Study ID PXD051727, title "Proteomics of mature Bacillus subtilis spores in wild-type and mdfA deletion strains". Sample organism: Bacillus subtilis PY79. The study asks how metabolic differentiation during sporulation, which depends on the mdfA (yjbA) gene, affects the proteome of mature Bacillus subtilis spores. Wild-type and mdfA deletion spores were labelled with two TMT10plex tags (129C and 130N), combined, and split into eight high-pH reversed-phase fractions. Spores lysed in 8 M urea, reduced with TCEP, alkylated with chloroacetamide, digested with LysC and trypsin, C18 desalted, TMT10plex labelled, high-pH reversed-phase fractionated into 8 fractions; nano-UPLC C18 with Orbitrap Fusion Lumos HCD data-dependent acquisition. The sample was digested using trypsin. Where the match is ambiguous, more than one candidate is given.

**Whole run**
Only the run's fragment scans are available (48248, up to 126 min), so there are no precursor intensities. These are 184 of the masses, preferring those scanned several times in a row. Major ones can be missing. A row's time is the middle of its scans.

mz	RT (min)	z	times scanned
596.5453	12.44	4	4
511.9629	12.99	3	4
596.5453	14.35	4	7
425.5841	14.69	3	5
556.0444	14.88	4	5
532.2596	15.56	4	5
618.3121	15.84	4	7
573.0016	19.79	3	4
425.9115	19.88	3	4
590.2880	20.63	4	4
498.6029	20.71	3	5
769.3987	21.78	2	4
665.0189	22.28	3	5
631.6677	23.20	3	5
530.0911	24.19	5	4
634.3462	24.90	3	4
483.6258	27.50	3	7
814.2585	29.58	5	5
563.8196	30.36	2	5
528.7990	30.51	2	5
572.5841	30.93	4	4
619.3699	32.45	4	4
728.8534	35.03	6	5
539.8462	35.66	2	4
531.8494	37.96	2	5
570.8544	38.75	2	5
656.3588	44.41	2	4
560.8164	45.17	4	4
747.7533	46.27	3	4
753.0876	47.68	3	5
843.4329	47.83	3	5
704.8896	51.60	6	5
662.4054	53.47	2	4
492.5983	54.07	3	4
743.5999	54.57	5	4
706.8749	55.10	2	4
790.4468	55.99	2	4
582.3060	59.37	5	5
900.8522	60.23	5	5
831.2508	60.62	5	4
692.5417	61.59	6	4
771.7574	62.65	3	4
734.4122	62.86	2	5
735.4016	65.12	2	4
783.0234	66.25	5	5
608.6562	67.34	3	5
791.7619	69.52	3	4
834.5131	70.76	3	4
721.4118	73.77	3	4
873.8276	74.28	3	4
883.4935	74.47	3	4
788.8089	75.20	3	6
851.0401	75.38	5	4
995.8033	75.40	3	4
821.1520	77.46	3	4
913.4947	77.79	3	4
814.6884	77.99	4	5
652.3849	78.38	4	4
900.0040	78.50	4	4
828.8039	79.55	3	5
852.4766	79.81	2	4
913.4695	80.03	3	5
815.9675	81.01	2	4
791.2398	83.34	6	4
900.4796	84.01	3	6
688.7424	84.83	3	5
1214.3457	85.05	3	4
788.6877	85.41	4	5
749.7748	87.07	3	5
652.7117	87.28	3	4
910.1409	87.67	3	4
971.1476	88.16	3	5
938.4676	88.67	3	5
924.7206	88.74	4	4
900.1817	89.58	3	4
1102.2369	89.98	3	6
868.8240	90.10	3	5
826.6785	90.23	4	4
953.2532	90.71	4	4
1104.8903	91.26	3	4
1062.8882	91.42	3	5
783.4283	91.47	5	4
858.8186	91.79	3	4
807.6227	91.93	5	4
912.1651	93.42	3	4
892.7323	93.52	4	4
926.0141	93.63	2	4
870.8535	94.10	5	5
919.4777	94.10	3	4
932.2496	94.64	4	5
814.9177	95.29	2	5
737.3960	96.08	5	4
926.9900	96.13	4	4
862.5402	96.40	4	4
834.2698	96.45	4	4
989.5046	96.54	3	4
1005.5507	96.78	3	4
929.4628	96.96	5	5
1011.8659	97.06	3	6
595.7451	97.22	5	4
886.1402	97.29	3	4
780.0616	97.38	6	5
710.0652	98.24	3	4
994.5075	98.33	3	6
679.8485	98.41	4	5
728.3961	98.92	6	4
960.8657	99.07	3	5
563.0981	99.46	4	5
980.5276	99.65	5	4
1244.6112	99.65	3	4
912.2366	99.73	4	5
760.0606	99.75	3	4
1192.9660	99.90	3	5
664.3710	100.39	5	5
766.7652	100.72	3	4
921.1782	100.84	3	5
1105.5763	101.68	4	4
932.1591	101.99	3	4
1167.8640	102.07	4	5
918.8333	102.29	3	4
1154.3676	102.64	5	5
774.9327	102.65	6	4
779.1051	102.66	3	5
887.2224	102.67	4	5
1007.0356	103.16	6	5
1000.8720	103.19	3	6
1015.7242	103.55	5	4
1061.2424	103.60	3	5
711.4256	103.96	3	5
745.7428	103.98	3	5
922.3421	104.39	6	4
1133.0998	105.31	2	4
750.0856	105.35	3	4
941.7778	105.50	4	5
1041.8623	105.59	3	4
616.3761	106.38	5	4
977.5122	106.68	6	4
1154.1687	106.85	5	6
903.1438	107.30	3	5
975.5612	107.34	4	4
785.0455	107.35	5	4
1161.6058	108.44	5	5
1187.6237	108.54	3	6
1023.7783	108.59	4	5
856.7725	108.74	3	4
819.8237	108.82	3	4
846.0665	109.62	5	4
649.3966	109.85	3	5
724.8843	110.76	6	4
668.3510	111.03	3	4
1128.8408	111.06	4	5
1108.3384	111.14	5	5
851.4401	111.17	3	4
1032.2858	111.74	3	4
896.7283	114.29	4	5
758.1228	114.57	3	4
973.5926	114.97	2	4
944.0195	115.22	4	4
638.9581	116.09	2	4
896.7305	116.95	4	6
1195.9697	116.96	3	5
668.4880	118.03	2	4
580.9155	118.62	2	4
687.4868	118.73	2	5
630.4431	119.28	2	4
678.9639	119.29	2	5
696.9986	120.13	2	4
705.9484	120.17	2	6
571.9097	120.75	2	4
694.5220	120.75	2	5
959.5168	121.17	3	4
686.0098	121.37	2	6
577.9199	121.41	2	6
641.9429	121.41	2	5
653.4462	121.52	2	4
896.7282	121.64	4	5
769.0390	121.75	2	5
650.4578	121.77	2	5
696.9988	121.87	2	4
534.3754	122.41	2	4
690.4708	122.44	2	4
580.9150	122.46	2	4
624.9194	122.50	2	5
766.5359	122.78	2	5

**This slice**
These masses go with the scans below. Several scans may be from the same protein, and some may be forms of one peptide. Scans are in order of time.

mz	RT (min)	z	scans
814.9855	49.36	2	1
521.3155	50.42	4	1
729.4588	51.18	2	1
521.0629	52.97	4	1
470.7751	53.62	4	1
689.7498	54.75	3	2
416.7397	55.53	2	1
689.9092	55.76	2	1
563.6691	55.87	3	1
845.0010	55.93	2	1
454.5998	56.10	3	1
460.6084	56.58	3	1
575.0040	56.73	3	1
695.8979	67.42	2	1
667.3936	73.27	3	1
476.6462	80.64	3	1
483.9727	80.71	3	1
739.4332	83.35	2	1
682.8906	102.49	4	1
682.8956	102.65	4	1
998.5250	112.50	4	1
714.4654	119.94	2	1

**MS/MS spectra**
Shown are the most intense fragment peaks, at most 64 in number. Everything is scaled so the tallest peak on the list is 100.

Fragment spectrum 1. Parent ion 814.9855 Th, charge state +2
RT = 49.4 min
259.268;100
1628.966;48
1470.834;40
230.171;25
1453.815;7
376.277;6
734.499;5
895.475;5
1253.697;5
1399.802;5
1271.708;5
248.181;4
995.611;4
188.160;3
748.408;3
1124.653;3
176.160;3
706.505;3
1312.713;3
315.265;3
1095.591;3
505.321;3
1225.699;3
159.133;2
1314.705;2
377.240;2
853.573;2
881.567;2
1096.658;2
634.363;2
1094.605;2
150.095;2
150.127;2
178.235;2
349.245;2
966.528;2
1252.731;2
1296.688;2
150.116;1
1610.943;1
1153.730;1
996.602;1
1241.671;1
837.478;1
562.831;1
Interpretation: [TMT6plex]-FK[TMT6plex]FNEEK[TMT6plex] (secure)
Fragment ions: 230.171 [tag ion] | 349.245 [a1] | 376.277 [y1] | 377.240 [b1] | 505.321 [y2] | 562.831 [b5++] | 634.363 [y3] | 706.505 [a2] | 734.499 [b2] | 748.408 [y4] | 853.573 [a3] | 881.567 [b3] | 895.475 [y5] | 995.611 [b4] | 1096.658 [a5] | 1124.653 [b5] | 1225.699 [a6] | 1252.731 [y6] | 1253.697 [b6] | 1628.966 [p]

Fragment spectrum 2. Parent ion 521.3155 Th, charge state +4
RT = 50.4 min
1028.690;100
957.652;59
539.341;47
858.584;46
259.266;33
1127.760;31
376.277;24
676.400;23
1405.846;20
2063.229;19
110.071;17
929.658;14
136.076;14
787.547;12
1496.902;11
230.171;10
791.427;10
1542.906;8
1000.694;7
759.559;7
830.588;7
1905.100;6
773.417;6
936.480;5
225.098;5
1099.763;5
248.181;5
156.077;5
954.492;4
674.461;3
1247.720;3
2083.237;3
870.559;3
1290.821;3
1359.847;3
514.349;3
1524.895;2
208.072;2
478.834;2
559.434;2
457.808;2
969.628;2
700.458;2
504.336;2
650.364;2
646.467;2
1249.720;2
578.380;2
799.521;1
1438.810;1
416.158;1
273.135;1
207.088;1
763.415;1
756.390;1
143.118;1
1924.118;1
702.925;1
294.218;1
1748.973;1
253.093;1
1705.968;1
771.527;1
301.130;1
Interpretation: [TMT6plex]-K[TMT6plex]SLAVAVYN[Deamidated]HYK[TMT6plex] picked at isotope +1 (probable)
Fragment ions: 110.071 [H immonium] | 136.076 [Y immonium] | 225.098 [N[Deamidated]H-CO internal] | 230.171 [tag ion] | 253.093 [N[Deamidated]H internal] | 273.135 [HY-CO internal] | 294.218 [b1++] | 301.130 [HY internal] | 376.277 [y1] | 416.158 [YN[Deamidated]H internal] | 539.341 [y2] | 559.434 [a1] | 646.467 [a2] | 674.461 [b2] | 676.400 [y3] | 773.417 [y4-H2O] | 787.547 [b3] | 791.427 [y4] | 830.588 [a4] | 858.584 [b4] | 929.658 [a5] | 954.492 [y5] | 957.652 [b5] | 1000.694 [a6] | 1028.690 [b6] | 1099.763 [a7] | 1127.760 [b7] | 1290.821 [b8] | 1405.846 [b9] | 1524.895 [b10-H2O] | 1542.906 [b10] | 1705.968 [b11]

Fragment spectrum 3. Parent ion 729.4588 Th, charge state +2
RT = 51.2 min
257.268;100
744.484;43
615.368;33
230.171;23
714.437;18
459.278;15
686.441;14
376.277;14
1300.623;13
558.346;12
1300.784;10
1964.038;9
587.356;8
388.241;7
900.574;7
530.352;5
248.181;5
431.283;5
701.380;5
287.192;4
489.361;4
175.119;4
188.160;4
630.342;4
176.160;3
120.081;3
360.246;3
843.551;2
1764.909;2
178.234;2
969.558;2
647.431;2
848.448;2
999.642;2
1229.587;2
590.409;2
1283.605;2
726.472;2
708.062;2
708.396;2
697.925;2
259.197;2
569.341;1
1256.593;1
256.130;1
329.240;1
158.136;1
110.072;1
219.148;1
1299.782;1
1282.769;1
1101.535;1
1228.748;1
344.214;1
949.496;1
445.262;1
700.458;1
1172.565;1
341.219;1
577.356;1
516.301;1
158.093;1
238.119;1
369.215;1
Interpretation: [TMT6plex]-GTAVGVPGTLK[TMT6plex] (secure)
Fragment ions: 230.171 [tag ion] | 238.119 [PGT-H2O internal] | 256.130 [PGT internal] | 259.197 [a1] | 287.192 [b1] | 360.246 [a2] | 369.215 [PGTL internal] | 376.277 [y1] | 388.241 [b2] | 431.283 [a3] | 459.278 [b3] | 489.361 [y2] | 530.352 [a4] | 558.346 [b4] | 590.409 [y3] | 615.368 [b5] | 647.431 [y4] | 686.441 [a6] | 714.437 [b6] | 726.472 [y5-H2O] | 744.484 [y5] | 843.551 [y6] | 900.574 [y7] | 969.558 [b9] | 999.642 [y8]

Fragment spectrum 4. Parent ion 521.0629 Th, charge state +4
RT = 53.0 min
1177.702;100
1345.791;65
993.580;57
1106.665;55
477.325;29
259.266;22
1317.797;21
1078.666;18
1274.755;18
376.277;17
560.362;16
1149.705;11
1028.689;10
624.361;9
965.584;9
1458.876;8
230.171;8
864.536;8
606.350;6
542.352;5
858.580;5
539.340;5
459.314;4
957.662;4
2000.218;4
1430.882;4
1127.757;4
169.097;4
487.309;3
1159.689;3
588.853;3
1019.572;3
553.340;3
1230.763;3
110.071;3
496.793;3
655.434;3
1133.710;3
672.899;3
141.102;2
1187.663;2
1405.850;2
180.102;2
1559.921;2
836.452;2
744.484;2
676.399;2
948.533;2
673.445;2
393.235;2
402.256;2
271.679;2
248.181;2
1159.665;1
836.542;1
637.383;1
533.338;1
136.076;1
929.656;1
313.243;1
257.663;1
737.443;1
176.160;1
Interpretation: [TMT6plex]-K[TMT6plex]SLAVAVYN[Deamidated]HYK[TMT6plex] (probable)
Fragment ions: 110.071 [H immonium] | 136.076 [Y immonium] | 230.171 [tag ion] | 376.277 [y1] | 539.340 [y2] | 676.399 [y3] | 858.580 [b4] | 1028.689 [b6] | 1127.757 [b7] | 1405.850 [b9]

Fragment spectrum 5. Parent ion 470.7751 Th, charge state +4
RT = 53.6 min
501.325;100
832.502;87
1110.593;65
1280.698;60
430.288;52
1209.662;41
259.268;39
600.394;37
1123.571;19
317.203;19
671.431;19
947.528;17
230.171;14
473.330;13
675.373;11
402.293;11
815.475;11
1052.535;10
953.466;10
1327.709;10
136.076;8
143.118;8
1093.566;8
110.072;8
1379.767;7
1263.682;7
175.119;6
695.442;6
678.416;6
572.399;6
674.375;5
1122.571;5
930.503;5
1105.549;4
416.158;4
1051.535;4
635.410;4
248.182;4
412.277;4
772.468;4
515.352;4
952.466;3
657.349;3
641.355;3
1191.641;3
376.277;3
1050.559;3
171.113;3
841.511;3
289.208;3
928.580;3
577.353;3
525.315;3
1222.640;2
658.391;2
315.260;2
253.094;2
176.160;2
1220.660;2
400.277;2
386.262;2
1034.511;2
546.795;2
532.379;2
Interpretation: [TMT6plex]-SLAVAVYN[Deamidated]HYK[TMT6plex]R (secure)
Fragment ions: 110.072 [H immonium] | 136.076 [Y immonium] | 143.118 [AV-CO internal] | 171.113 [AV internal] | 175.119 [y1] | 230.171 [tag ion] | 253.094 [N[Deamidated]H internal] | 289.208 [a1] | 317.203 [b1] | 402.293 [a2] | 412.277 [b2-H2O] | 416.158 [YN[Deamidated]H internal] | 430.288 [b2] | 473.330 [a3] | 501.325 [b3] | 515.352 [y2-NH3] | 532.379 [y2] | 572.399 [a4] | 600.394 [b4] | 658.391 [HYK[TMT6plex] internal] | 671.431 [b5] | 678.416 [y3-NH3] | 695.442 [y3] | 815.475 [y4-NH3] | 832.502 [y4] | 930.503 [y5-NH3] | 947.528 [y5] | 1093.566 [y6-NH3] | 1110.593 [y6] | 1209.662 [y7] | 1263.682 [y8-NH3] | 1280.698 [y8] | 1379.767 [y9]

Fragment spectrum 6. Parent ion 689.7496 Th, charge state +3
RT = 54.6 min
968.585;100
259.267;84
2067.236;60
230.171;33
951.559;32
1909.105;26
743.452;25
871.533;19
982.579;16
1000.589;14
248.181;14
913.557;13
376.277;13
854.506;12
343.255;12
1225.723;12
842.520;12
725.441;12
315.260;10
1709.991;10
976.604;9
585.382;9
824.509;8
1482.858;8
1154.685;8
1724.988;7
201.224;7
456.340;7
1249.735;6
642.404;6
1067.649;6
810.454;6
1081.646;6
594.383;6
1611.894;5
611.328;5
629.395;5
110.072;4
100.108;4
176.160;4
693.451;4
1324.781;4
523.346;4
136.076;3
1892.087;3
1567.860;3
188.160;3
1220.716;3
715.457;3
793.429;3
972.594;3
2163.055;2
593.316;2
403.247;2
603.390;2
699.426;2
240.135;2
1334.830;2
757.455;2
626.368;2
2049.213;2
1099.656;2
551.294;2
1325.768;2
Interpretation: [TMT6plex]-ILEGTVASVPPQGGRK[TMT6plex] (secure)
Fragment ions: 230.171 [tag ion] | 315.260 [a1] | 343.255 [b1] | 376.277 [y1] | 456.340 [b2] | 585.382 [b3] | 593.316 [PPQGGR internal] | 629.395 [y4-NH3] | 642.404 [b4] | 715.457 [a5] | 725.441 [b5-H2O] | 743.452 [b5] | 757.455 [y5-NH3] | 824.509 [b6-H2O] | 842.520 [b6] | 854.506 [y6-NH3] | 871.533 [y6] | 913.557 [b7] | 951.559 [y7-NH3] | 968.585 [y7] | 972.594 [a8] | 982.579 [b8-H2O] | 1000.589 [b8] | 1067.649 [y8] | 1081.646 [b9-H2O] | 1099.656 [b9] | 1154.685 [y9] | 1225.723 [y10] | 1324.781 [y11] | 1482.858 [y13] | 1611.894 [y14] | 1724.988 [y15] | 2067.236 [p]

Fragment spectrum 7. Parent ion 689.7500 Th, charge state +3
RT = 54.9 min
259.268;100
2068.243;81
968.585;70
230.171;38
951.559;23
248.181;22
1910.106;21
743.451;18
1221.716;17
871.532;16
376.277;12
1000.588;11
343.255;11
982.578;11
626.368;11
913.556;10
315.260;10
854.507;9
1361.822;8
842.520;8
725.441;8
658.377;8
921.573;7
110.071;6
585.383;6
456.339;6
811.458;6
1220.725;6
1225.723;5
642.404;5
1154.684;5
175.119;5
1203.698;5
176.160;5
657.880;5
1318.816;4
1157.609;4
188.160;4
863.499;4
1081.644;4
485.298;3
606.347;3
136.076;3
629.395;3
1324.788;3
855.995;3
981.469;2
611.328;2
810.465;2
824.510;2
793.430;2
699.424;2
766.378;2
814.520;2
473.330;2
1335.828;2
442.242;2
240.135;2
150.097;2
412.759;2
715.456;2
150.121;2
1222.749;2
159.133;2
The same precursor as scan 6 and at about the same time. Shared peaks include scan 6's b7, b8, y1, y6, y7, y9, y10 and y11.
Interpretation: [TMT6plex]-ILEGTVASVPPQGGRK[TMT6plex] (secure)
Fragment ions: 230.171 [tag ion] | 315.260 [a1] | 343.255 [b1] | 376.277 [y1] | 456.339 [b2] | 585.383 [b3] | 629.395 [y4-NH3] | 642.404 [b4] | 715.456 [a5] | 725.441 [b5-H2O] | 743.451 [b5] | 814.520 [a6] | 824.510 [b6-H2O] | 842.520 [b6] | 854.507 [y6-NH3] | 871.532 [y6] | 913.556 [b7] | 951.559 [y7-NH3] | 968.585 [y7] | 982.578 [b8-H2O] | 1000.588 [b8] | 1081.644 [b9-H2O] | 1154.684 [y9] | 1225.723 [y10] | 1324.788 [y11]

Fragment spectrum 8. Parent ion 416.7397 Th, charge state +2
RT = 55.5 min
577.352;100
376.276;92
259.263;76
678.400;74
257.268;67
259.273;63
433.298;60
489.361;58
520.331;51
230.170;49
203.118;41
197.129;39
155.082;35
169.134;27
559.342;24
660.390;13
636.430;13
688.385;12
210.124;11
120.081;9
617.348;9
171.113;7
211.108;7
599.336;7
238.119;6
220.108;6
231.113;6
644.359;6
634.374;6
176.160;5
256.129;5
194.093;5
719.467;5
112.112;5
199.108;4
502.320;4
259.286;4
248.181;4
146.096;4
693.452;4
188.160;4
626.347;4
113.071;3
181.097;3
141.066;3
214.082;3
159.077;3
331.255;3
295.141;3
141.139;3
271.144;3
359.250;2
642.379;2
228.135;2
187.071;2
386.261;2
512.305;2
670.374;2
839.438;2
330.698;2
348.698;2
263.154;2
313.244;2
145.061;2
Interpretation: GPTGSGK[TMT6plex] (secure)
Fragment ions: 141.066 [TG-H2O internal] | 145.061 [GS internal] | 155.082 [b2] | 159.077 [TG internal] | 171.113 [PT-CO internal] | 181.097 [PT-H2O internal] | 199.108 [PT internal] | 228.135 [a3] | 230.170 [tag ion] | 238.119 [b3-H2O] | 256.129 [b3] | 295.141 [b4-H2O] | 330.698 [y5-H2O++] | 359.250 [y1-NH3] | 376.276 [y1] | 433.298 [y2] | 502.320 [y3-H2O] | 520.331 [y3] | 559.342 [y4-H2O] | 577.352 [y4] | 660.390 [y5-H2O] | 678.400 [y5]

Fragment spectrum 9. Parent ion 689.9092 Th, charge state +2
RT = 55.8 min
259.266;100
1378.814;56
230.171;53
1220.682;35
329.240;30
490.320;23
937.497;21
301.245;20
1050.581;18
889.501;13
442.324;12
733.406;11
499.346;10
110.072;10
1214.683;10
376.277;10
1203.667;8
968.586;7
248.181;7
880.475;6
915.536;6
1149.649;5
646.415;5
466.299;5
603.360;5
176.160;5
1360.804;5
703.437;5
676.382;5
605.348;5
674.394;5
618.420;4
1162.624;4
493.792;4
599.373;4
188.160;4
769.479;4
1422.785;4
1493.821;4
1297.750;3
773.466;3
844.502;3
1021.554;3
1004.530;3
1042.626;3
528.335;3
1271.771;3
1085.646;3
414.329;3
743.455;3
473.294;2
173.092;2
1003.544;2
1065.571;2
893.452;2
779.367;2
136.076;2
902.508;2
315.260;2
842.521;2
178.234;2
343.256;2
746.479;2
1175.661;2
Interpretation: [TMT6plex]-VIGFGADNK[TMT6plex] (secure)
Fragment ions: 230.171 [tag ion] | 301.245 [a1] | 329.240 [b1] | 376.277 [y1] | 414.329 [a2] | 442.324 [b2] | 473.294 [y2-NH3] | 490.320 [y2] | 499.346 [b3] | 605.348 [y3] | 618.420 [a4] | 646.415 [b4] | 676.382 [y4] | 703.437 [b5] | 733.406 [y5] | 880.475 [y6] | 889.501 [b7] | 937.497 [y7] | 1003.544 [b8] | 1050.581 [y8] | 1378.814 [p]

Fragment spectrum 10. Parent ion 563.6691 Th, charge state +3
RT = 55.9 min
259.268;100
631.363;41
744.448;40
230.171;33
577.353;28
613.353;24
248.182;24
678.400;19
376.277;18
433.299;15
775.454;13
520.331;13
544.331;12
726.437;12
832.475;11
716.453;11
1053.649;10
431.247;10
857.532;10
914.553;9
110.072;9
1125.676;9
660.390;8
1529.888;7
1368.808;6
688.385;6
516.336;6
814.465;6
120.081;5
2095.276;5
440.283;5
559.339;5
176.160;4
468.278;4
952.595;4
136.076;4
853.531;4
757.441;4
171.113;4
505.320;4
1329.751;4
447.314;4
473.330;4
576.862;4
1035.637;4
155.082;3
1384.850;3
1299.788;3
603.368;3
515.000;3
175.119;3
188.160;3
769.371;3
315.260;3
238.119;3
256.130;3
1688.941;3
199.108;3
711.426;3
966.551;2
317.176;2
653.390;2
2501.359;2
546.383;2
Against scan 8, this peptide measures about 856.52 Da heavier. Recurring here: scan 8's y1, y2, y3, y4 and y5.
Interpretation: [TMT6plex]-SNISLIGPTGSGK[TMT6plex] (secure)
Fragment ions: 155.082 [GP internal] | 171.113 [IG internal] | 199.108 [PT internal] | 230.171 [tag ion] | 238.119 [GPT-H2O internal] | 256.130 [GPT internal] | 376.277 [y1] | 431.247 [b2] | 433.299 [y2] | 516.336 [a3] | 520.331 [y3] | 544.331 [b3] | 559.339 [y4-H2O] | 577.353 [y4] | 603.368 [a4] | 613.353 [b4-H2O] | 631.363 [b4] | 660.390 [y5-H2O] | 678.400 [y5] | 716.453 [a5] | 726.437 [b5-H2O] | 744.448 [b5] | 757.441 [y6-H2O] | 775.454 [y6] | 814.465 [y7-H2O] | 832.475 [y7] | 857.532 [b6] | 914.553 [b7]

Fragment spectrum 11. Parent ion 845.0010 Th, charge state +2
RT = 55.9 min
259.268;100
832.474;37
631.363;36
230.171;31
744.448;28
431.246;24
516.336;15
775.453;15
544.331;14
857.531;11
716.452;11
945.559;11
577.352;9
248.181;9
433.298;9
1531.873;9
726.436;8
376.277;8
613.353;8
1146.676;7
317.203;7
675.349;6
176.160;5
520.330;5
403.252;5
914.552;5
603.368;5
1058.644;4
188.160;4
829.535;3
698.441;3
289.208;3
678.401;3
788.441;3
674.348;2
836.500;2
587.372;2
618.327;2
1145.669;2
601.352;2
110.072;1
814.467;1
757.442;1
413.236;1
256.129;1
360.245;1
The same neutral mass as scan 10, in a different charge state and at about the same time. Recurring here: scan 10's b7, y1, y2, y3, y4, y5, y6 and y7.
Interpretation: [TMT6plex]-SNISLIGPTGSGK[TMT6plex] (secure)
Fragment ions: 230.171 [tag ion] | 256.129 [GPT internal] | 289.208 [a1] | 317.203 [b1] | 376.277 [y1] | 403.252 [a2] | 413.236 [b2-H2O] | 431.246 [b2] | 433.298 [y2] | 516.336 [a3] | 520.330 [y3] | 544.331 [b3] | 577.352 [y4] | 603.368 [a4] | 613.353 [b4-H2O] | 631.363 [b4] | 678.401 [y5] | 716.452 [a5] | 726.436 [b5-H2O] | 744.448 [b5] | 757.442 [y6-H2O] | 775.453 [y6] | 814.467 [y7-H2O] | 829.535 [a6] | 832.474 [y7] | 857.531 [b6] | 914.552 [b7] | 945.559 [y8] | 1058.644 [y9] | 1145.669 [y10]

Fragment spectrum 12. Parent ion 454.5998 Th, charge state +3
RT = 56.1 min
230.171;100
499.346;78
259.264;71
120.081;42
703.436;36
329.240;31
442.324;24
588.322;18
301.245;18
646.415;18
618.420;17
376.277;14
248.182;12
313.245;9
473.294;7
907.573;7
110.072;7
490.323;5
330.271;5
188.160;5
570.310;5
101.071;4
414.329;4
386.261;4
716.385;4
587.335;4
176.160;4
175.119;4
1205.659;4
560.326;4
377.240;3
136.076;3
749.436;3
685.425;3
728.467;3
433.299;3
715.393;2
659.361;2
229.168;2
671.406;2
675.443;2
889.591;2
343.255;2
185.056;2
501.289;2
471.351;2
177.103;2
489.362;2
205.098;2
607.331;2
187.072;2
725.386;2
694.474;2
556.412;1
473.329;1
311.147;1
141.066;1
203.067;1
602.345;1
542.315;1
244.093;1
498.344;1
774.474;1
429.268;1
Against scan 9, this peptide measures about 17.03 Da lighter. Shared peaks include that scan's b1, b2, b3, b4, b5 and y1. Moved by the same mass: scan 9's y2 to 473.294, y3 to 588.322, y4 to 659.361, y5 to 716.385.
Interpretation: [TMT6plex]-VIGFGADN[Ammonia-loss]K[TMT6plex] (uncertain)
Fragment ions: 120.081 [F immonium] | 177.103 [GF-CO internal] | 187.072 [AD internal] | 205.098 [GF internal] | 230.171 [tag ion] | 244.093 [GAD internal] | 301.245 [a1] | 329.240 [b1] | 376.277 [y1] | 414.329 [a2] | 442.324 [b2] | 471.351 [a3] | 473.294 [y2] | 499.346 [b3] | 570.310 [y3-H2O] | 588.322 [y3] | 618.420 [a4] | 646.415 [b4] | 659.361 [y4] | 675.443 [a5] | 685.425 [b5-H2O] | 703.436 [b5] | 716.385 [y5] | 774.474 [b6]

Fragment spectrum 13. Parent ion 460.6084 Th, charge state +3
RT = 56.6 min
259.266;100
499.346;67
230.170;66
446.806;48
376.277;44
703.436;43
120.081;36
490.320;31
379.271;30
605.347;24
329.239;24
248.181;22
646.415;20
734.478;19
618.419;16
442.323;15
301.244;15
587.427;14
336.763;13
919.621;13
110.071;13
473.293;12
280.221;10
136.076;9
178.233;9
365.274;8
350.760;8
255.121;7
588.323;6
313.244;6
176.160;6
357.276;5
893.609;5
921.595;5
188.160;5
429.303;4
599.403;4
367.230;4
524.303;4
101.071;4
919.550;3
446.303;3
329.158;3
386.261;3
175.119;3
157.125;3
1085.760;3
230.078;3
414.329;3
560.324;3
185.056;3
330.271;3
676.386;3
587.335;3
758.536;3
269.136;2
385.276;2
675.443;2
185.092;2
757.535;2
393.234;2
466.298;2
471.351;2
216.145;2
Interpretation: [TMT6plex]-VIGFGADNK[TMT6plex] picked at isotope +1 (secure)
Fragment ions: 120.081 [F immonium] | 230.078 [DN internal] | 230.170 [tag ion] | 301.244 [a1] | 329.239 [b1] | 376.277 [y1] | 414.329 [a2] | 442.323 [b2] | 471.351 [a3] | 473.293 [y2-NH3] | 490.320 [y2] | 499.346 [b3] | 587.335 [y3-H2O] | 588.323 [y3-NH3] | 605.347 [y3] | 618.419 [a4] | 646.415 [b4] | 675.443 [a5] | 676.386 [y4] | 703.436 [b5]

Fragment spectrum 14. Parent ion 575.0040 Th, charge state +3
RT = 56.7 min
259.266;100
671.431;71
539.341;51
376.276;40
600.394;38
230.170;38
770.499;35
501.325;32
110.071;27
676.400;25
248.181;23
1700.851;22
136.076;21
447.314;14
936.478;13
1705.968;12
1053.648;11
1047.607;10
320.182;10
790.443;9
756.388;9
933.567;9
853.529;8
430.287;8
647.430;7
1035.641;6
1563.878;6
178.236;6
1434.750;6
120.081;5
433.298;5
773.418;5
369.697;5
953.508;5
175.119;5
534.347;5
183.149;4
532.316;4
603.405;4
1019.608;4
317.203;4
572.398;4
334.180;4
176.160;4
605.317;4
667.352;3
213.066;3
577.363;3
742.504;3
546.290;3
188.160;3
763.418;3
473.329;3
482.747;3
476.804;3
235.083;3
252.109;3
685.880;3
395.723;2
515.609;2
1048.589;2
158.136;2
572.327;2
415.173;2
Relative to scan 5, this peptide measures about 157.08 Da lighter. Shared peaks include that scan's b1, b2, b3, b4 and b5. Moved by the same mass: scan 5's y5 to 790.443 (y4 here), y6 to 953.508 (y5 here).
Interpretation: [TMT6plex]-SLAVAVYNHYK[TMT6plex] (secure)
Fragment ions: 110.071 [H immonium] | 136.076 [Y immonium] | 230.170 [tag ion] | 252.109 [NH internal] | 317.203 [b1] | 334.180 [AVY internal] | 376.276 [y1] | 395.723 [y4++] | 415.173 [YNH internal] | 430.287 [b2] | 473.329 [a3] | 501.325 [b3] | 539.341 [y2] | 572.398 [a4] | 600.394 [b4] | 671.431 [b5] | 676.400 [y3] | 742.504 [a6] | 770.499 [b6] | 773.418 [y4-NH3] | 790.443 [y4] | 933.567 [b7] | 936.478 [y5-NH3] | 953.508 [y5] | 1019.608 [a8] | 1047.607 [b8]

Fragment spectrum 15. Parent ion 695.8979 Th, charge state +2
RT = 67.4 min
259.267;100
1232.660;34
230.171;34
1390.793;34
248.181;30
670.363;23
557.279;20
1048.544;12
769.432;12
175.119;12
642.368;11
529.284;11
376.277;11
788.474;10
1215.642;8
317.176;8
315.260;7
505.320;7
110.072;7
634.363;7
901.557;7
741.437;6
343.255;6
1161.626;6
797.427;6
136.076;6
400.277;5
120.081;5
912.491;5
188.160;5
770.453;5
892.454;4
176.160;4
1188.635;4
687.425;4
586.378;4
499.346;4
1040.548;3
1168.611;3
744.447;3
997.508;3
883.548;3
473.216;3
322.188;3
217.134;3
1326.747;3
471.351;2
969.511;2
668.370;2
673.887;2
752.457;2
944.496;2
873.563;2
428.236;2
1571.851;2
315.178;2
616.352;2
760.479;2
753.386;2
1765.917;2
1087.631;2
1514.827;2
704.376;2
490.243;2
Interpretation: [TMT6plex]-LGVSTTLWER (secure)
Fragment ions: 175.119 [y1] | 230.171 [tag ion] | 315.260 [a1] | 343.255 [b1] | 400.277 [b2] | 471.351 [a3] | 473.216 [y3-NH3] | 490.243 [y3] | 499.346 [b3] | 586.378 [b4] | 687.425 [b5] | 704.376 [y5] | 760.479 [a6] | 788.474 [b6] | 873.563 [a7] | 883.548 [b7-H2O] | 892.454 [y7] | 901.557 [b7] | 1048.544 [y9] | 1087.631 [b8] | 1390.793 [p]

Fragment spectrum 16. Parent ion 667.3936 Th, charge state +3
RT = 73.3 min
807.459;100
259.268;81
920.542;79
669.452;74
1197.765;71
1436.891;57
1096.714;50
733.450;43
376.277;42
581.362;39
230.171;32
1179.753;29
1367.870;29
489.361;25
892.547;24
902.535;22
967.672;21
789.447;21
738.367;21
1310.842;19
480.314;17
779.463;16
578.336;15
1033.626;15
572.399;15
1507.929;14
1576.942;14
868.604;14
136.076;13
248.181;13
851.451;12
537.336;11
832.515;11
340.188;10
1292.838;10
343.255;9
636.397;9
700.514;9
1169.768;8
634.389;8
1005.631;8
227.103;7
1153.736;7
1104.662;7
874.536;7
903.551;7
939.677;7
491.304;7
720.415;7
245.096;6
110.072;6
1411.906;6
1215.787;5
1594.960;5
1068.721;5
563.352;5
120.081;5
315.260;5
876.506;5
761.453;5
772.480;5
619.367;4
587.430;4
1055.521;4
Interpretation: [TMT6plex]-IHTPELIAYPM[Oxidation]LK[TMT6plex] (secure)
Fragment ions: 110.072 [H immonium] | 136.076 [Y immonium] | 230.171 [tag ion] | 315.260 [a1] | 340.188 [PEL internal] | 343.255 [b1] | 376.277 [y1] | 480.314 [b2] | 489.361 [y2] | 563.352 [b3-H2O] | 572.399 [y3-CH4SO] | 581.362 [b3] | 619.367 [y3-NH3] | 636.397 [y3] | 669.452 [y4-CH4SO] | 733.450 [y4] | 779.463 [a5] | 789.447 [b5-H2O] | 807.459 [b5] | 832.515 [y5-CH4SO] | 892.547 [a6] | 902.535 [b6-H2O] | 903.551 [y6-CH4SO] | 920.542 [b6] | 1005.631 [a7] | 1033.626 [b7] | 1104.662 [b8]

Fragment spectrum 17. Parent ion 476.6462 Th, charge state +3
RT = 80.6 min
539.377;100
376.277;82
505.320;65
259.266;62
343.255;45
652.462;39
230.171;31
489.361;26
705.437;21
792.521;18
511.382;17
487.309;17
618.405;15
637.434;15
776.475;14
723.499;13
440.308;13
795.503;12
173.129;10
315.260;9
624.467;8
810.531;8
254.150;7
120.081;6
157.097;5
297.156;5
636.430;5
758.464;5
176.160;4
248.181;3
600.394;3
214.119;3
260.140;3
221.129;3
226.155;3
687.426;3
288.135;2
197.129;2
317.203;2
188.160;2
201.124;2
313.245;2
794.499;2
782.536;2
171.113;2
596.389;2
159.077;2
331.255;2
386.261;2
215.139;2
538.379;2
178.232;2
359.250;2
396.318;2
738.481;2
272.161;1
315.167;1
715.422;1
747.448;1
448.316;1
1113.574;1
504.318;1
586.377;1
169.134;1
Interpretation: [TMT6plex]-LPVIASLEK[TMT6plex] (secure)
Fragment ions: 159.077 [AS internal] | 169.134 [PV-CO internal] | 173.129 [SL-CO internal] | 197.129 [PV internal] | 201.124 [SL internal] | 230.171 [tag ion] | 254.150 [IAS-H2O internal] | 272.161 [IAS internal] | 315.260 [a1] | 343.255 [b1] | 359.250 [y1-NH3] | 376.277 [y1] | 440.308 [b2] | 487.309 [y2-H2O] | 505.320 [y2] | 511.382 [a3] | 539.377 [b3] | 600.394 [y3-H2O] | 618.405 [y3] | 624.467 [a4] | 652.462 [b4] | 687.426 [y4-H2O] | 705.437 [y4] | 723.499 [b5] | 758.464 [y5-H2O] | 776.475 [y5] | 782.536 [a6] | 792.521 [b6-H2O] | 810.531 [b6]

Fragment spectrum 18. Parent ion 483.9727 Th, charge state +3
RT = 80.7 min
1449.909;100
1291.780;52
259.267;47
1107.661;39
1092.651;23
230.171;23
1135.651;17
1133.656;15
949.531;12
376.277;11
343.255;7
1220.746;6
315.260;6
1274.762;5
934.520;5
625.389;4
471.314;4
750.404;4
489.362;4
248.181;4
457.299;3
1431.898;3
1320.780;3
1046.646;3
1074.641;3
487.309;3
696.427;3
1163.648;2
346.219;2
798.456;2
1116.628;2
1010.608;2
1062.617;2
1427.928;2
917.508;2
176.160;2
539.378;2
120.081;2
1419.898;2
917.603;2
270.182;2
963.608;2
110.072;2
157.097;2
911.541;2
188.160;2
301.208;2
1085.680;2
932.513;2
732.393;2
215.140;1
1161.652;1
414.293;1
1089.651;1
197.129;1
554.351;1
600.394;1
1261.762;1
Compared with scan 17, the neutral mass is about 21.98 Da heavier. Shared peaks include that scan's b1, b3 and y1. Shifted by that mass: that scan's y5 to 798.456.
Interpretation: [TMT6plex]-LPVIASLEK[TMT6plex] plus a sodium ion in place of a proton (+21.982 Da), site not determined (probable)
Fragment ions: 230.171 [tag ion] | 315.260 [a1] | 343.255 [b1] | 376.277 [y1] | 539.378 [b3] | 798.456 [y5] | 911.541 [y6] | 1010.608 [y7] | 1046.646 [a8] | 1074.641 [b8] | 1089.651 [y8-H2O] | 1107.661 [y8] | 1449.909 [p]

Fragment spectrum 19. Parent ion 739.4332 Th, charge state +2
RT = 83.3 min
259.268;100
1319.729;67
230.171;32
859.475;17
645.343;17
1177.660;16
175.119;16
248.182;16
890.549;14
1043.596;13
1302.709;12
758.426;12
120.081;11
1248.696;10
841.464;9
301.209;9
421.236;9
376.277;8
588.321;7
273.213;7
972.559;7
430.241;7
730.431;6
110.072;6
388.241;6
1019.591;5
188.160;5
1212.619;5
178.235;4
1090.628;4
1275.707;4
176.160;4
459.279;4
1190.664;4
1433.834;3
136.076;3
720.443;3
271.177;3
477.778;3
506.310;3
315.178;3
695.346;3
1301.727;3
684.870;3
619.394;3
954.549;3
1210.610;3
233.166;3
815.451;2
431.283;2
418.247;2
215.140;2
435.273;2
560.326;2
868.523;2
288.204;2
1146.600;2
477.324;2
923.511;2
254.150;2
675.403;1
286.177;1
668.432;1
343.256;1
Interpretation: [TMT6plex]-ASAEGITLAFLR (secure)
Fragment ions: 120.081 [F immonium] | 175.119 [y1] | 230.171 [tag ion] | 271.177 [y2-NH3] | 273.213 [a1] | 286.177 [TLA internal] | 288.204 [y2] | 301.209 [b1] | 388.241 [b2] | 418.247 [y3-NH3] | 431.283 [a3] | 435.273 [y3] | 459.279 [b3] | 506.310 [y4] | 560.326 [a4] | 588.321 [b4] | 619.394 [y5] | 645.343 [b5] | 720.443 [y6] | 730.431 [p-H2O++] | 758.426 [b6] | 841.464 [b7-H2O] | 859.475 [b7] | 890.549 [y8] | 954.549 [b8-H2O] | 972.559 [b8] | 1019.591 [y9] | 1043.596 [b9] | 1090.628 [y10] | 1177.660 [y11] | 1190.664 [b10]

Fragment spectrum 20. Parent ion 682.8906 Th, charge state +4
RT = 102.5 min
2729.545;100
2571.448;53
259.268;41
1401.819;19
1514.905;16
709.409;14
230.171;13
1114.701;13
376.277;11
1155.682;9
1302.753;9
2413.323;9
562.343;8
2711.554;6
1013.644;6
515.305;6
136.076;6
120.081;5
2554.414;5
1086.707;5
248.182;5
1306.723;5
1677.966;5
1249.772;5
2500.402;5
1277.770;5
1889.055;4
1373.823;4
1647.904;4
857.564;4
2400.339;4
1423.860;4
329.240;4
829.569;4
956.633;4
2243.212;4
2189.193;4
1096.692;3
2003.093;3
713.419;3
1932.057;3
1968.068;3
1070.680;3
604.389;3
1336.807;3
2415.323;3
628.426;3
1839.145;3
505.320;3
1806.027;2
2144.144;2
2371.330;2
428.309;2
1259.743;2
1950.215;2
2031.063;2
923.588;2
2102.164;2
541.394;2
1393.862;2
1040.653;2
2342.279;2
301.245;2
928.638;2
Interpretation: [TMT6plex]-VADPAK[TMT6plex]DFVLYQTIFGEK[TMT6plex] (secure)
Fragment ions: 120.081 [F immonium] | 136.076 [Y immonium] | 230.171 [tag ion] | 301.245 [a1] | 329.240 [b1] | 376.277 [y1] | 505.320 [y2] | 515.305 [b3] | 562.343 [y3] | 709.409 [y4] | 1040.653 [b6] | 1155.682 [b7] | 1302.753 [b8] | 1373.823 [a9] | 1401.819 [b9] | 1514.905 [b10] | 1677.966 [b11] | 1806.027 [b12] | 1889.055 [b13-H2O] | 2400.339 [y17]

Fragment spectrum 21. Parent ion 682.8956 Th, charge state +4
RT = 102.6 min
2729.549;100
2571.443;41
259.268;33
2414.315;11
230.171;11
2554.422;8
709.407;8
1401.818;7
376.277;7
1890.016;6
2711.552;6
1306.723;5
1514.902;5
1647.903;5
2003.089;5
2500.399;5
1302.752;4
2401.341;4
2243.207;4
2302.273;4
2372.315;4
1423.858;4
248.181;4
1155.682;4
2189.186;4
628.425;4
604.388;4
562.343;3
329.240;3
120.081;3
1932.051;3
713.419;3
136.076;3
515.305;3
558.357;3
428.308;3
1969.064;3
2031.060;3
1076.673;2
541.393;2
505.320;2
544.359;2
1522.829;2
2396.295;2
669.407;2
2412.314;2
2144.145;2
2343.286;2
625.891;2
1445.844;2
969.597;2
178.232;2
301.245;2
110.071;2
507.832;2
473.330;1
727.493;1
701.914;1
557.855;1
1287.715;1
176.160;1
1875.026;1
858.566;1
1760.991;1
Same precursor as scan 20 and at about the same time. Recurring here: scan 20's b7, b8, b9, b10, y1, y2, y3 and y4.
Interpretation: [TMT6plex]-VADPAK[TMT6plex]DFVLYQTIFGEK[TMT6plex] (secure)
Fragment ions: 120.081 [F immonium] | 136.076 [Y immonium] | 230.171 [tag ion] | 301.245 [a1] | 329.240 [b1] | 376.277 [y1] | 505.320 [y2] | 515.305 [b3] | 562.343 [y3] | 709.407 [y4] | 1155.682 [b7] | 1302.752 [b8] | 1401.818 [b9] | 1514.902 [b10]

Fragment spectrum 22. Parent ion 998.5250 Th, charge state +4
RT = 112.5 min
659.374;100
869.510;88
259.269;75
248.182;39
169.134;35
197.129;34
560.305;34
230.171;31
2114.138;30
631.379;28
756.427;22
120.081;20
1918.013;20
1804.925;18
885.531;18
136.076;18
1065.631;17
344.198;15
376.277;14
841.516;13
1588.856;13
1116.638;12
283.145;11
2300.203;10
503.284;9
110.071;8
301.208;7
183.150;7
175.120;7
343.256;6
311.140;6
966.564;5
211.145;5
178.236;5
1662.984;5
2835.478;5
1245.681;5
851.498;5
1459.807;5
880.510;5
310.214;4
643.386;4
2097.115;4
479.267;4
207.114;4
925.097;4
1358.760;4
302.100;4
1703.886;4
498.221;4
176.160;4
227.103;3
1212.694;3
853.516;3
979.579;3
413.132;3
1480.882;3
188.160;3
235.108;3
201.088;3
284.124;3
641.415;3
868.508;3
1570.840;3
Interpretation: unidentified

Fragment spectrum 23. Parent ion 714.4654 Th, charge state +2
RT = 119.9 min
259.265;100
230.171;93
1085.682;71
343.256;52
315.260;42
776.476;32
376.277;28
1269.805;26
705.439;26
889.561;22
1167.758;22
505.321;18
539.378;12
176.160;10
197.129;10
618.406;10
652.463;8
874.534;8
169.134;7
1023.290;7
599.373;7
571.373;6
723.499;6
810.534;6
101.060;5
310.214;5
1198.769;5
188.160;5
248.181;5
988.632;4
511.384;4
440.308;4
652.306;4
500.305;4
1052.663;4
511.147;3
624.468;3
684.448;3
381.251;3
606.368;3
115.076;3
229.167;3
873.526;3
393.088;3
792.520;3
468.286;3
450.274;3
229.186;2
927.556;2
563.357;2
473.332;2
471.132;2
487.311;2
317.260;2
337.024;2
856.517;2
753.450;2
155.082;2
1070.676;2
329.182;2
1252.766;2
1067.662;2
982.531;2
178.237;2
Same neutral mass as scan 17, at another charge, but 39 min later. Recurring here: scan 17's b4, b5, b6, y1, y2, y3, y4 and y5.
Interpretation: [TMT6plex]-LPVIASLEK[TMT6plex] (secure)
Fragment ions: 169.134 [PV-CO internal] | 197.129 [PV internal] | 230.171 [tag ion] | 310.214 [PVI internal] | 315.260 [a1] | 343.256 [b1] | 376.277 [y1] | 381.251 [PVIA internal] | 440.308 [b2] | 468.286 [PVIAS internal] | 487.311 [y2-H2O] | 505.321 [y2] | 511.384 [a3] | 539.378 [b3] | 618.406 [y3] | 624.468 [a4] | 652.463 [b4] | 705.439 [y4] | 723.499 [b5] | 776.476 [y5] | 792.520 [b6-H2O] | 810.534 [b6] | 889.561 [y6] | 988.632 [y7] | 1052.663 [b8] | 1067.662 [y8-H2O] | 1085.682 [y8]
Probably co-isolated: [TMT6plex]-GVNVPGVSVNLPGITEK[TMT6plex], 3+, precursor 713.42. Ions: 500.305 [b3] | 599.373 [b4] | 606.368 [y3] | 753.450 [b6] | 873.526 [y6]

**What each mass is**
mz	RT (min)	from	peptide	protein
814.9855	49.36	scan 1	[TMT6plex]-FK[TMT6plex]FNEEK[TMT6plex]	clpX
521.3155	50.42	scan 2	[TMT6plex]-K[TMT6plex]SLAVAVYN[Deamidated]HYK[TMT6plex] picked at isotope +1	clpX
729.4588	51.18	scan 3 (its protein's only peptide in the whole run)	[TMT6plex]-GTAVGVPGTLK[TMT6plex]	ggt (rests on one peptide)
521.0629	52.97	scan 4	[TMT6plex]-K[TMT6plex]SLAVAVYN[Deamidated]HYK[TMT6plex]	clpX
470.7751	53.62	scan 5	[TMT6plex]-SLAVAVYN[Deamidated]HYK[TMT6plex]R	clpX
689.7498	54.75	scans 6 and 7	[TMT6plex]-ILEGTVASVPPQGGRK[TMT6plex]	clpX
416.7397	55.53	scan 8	GPTGSGK[TMT6plex]	clpX (or a close relative)
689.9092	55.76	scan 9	[TMT6plex]-VIGFGADNK[TMT6plex]	clpX
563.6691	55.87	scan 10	[TMT6plex]-SNISLIGPTGSGK[TMT6plex]	clpX
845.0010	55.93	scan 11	[TMT6plex]-SNISLIGPTGSGK[TMT6plex]	clpX
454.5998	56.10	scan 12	[TMT6plex]-VIGFGADN[Ammonia-loss]K[TMT6plex] (uncertain)	clpX, if the peptide is right
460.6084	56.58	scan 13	[TMT6plex]-VIGFGADNK[TMT6plex] picked at isotope +1	clpX
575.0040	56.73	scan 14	[TMT6plex]-SLAVAVYNHYK[TMT6plex]	clpX
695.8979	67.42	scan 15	[TMT6plex]-LGVSTTLWER	ycbJ
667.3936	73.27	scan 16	[TMT6plex]-IHTPELIAYPM[Oxidation]LK[TMT6plex]	ycbJ
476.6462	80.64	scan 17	[TMT6plex]-LPVIASLEK[TMT6plex]	clpX
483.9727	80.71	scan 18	[TMT6plex]-LPVIASLEK[TMT6plex] plus a sodium ion in place of a proton (+21.982 Da), site not determined	clpX
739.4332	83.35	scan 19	[TMT6plex]-ASAEGITLAFLR	ycbJ
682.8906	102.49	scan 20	[TMT6plex]-VADPAK[TMT6plex]DFVLYQTIFGEK[TMT6plex]	ycbJ
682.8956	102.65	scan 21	[TMT6plex]-VADPAK[TMT6plex]DFVLYQTIFGEK[TMT6plex]	ycbJ
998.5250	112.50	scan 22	not assigned	-
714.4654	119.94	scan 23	[TMT6plex]-LPVIASLEK[TMT6plex]	clpX

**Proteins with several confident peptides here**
- Scans 1, 2, 4, 5, 6, 7, 8, 9, 10, 11, 13, 14, 17, 18 and 23: 9 peptides of ATP-dependent Clp protease ATP-binding subunit ClpX (clpX, P50866). These scans cover residues 2-8, 83-95, 110-122, 211-226, 263-271 and 302-310 of its 420 residues. 1 of the peptides could also come from a close relative. Scan 12 may belong here too.
- Scans 15, 16, 19, 20 and 21: 4 peptides of Uncharacterized protein YcbJ (ycbJ, P42242). These scans cover residues 65-76, 88-100, 174-183 and 229-246 of its 306 residues.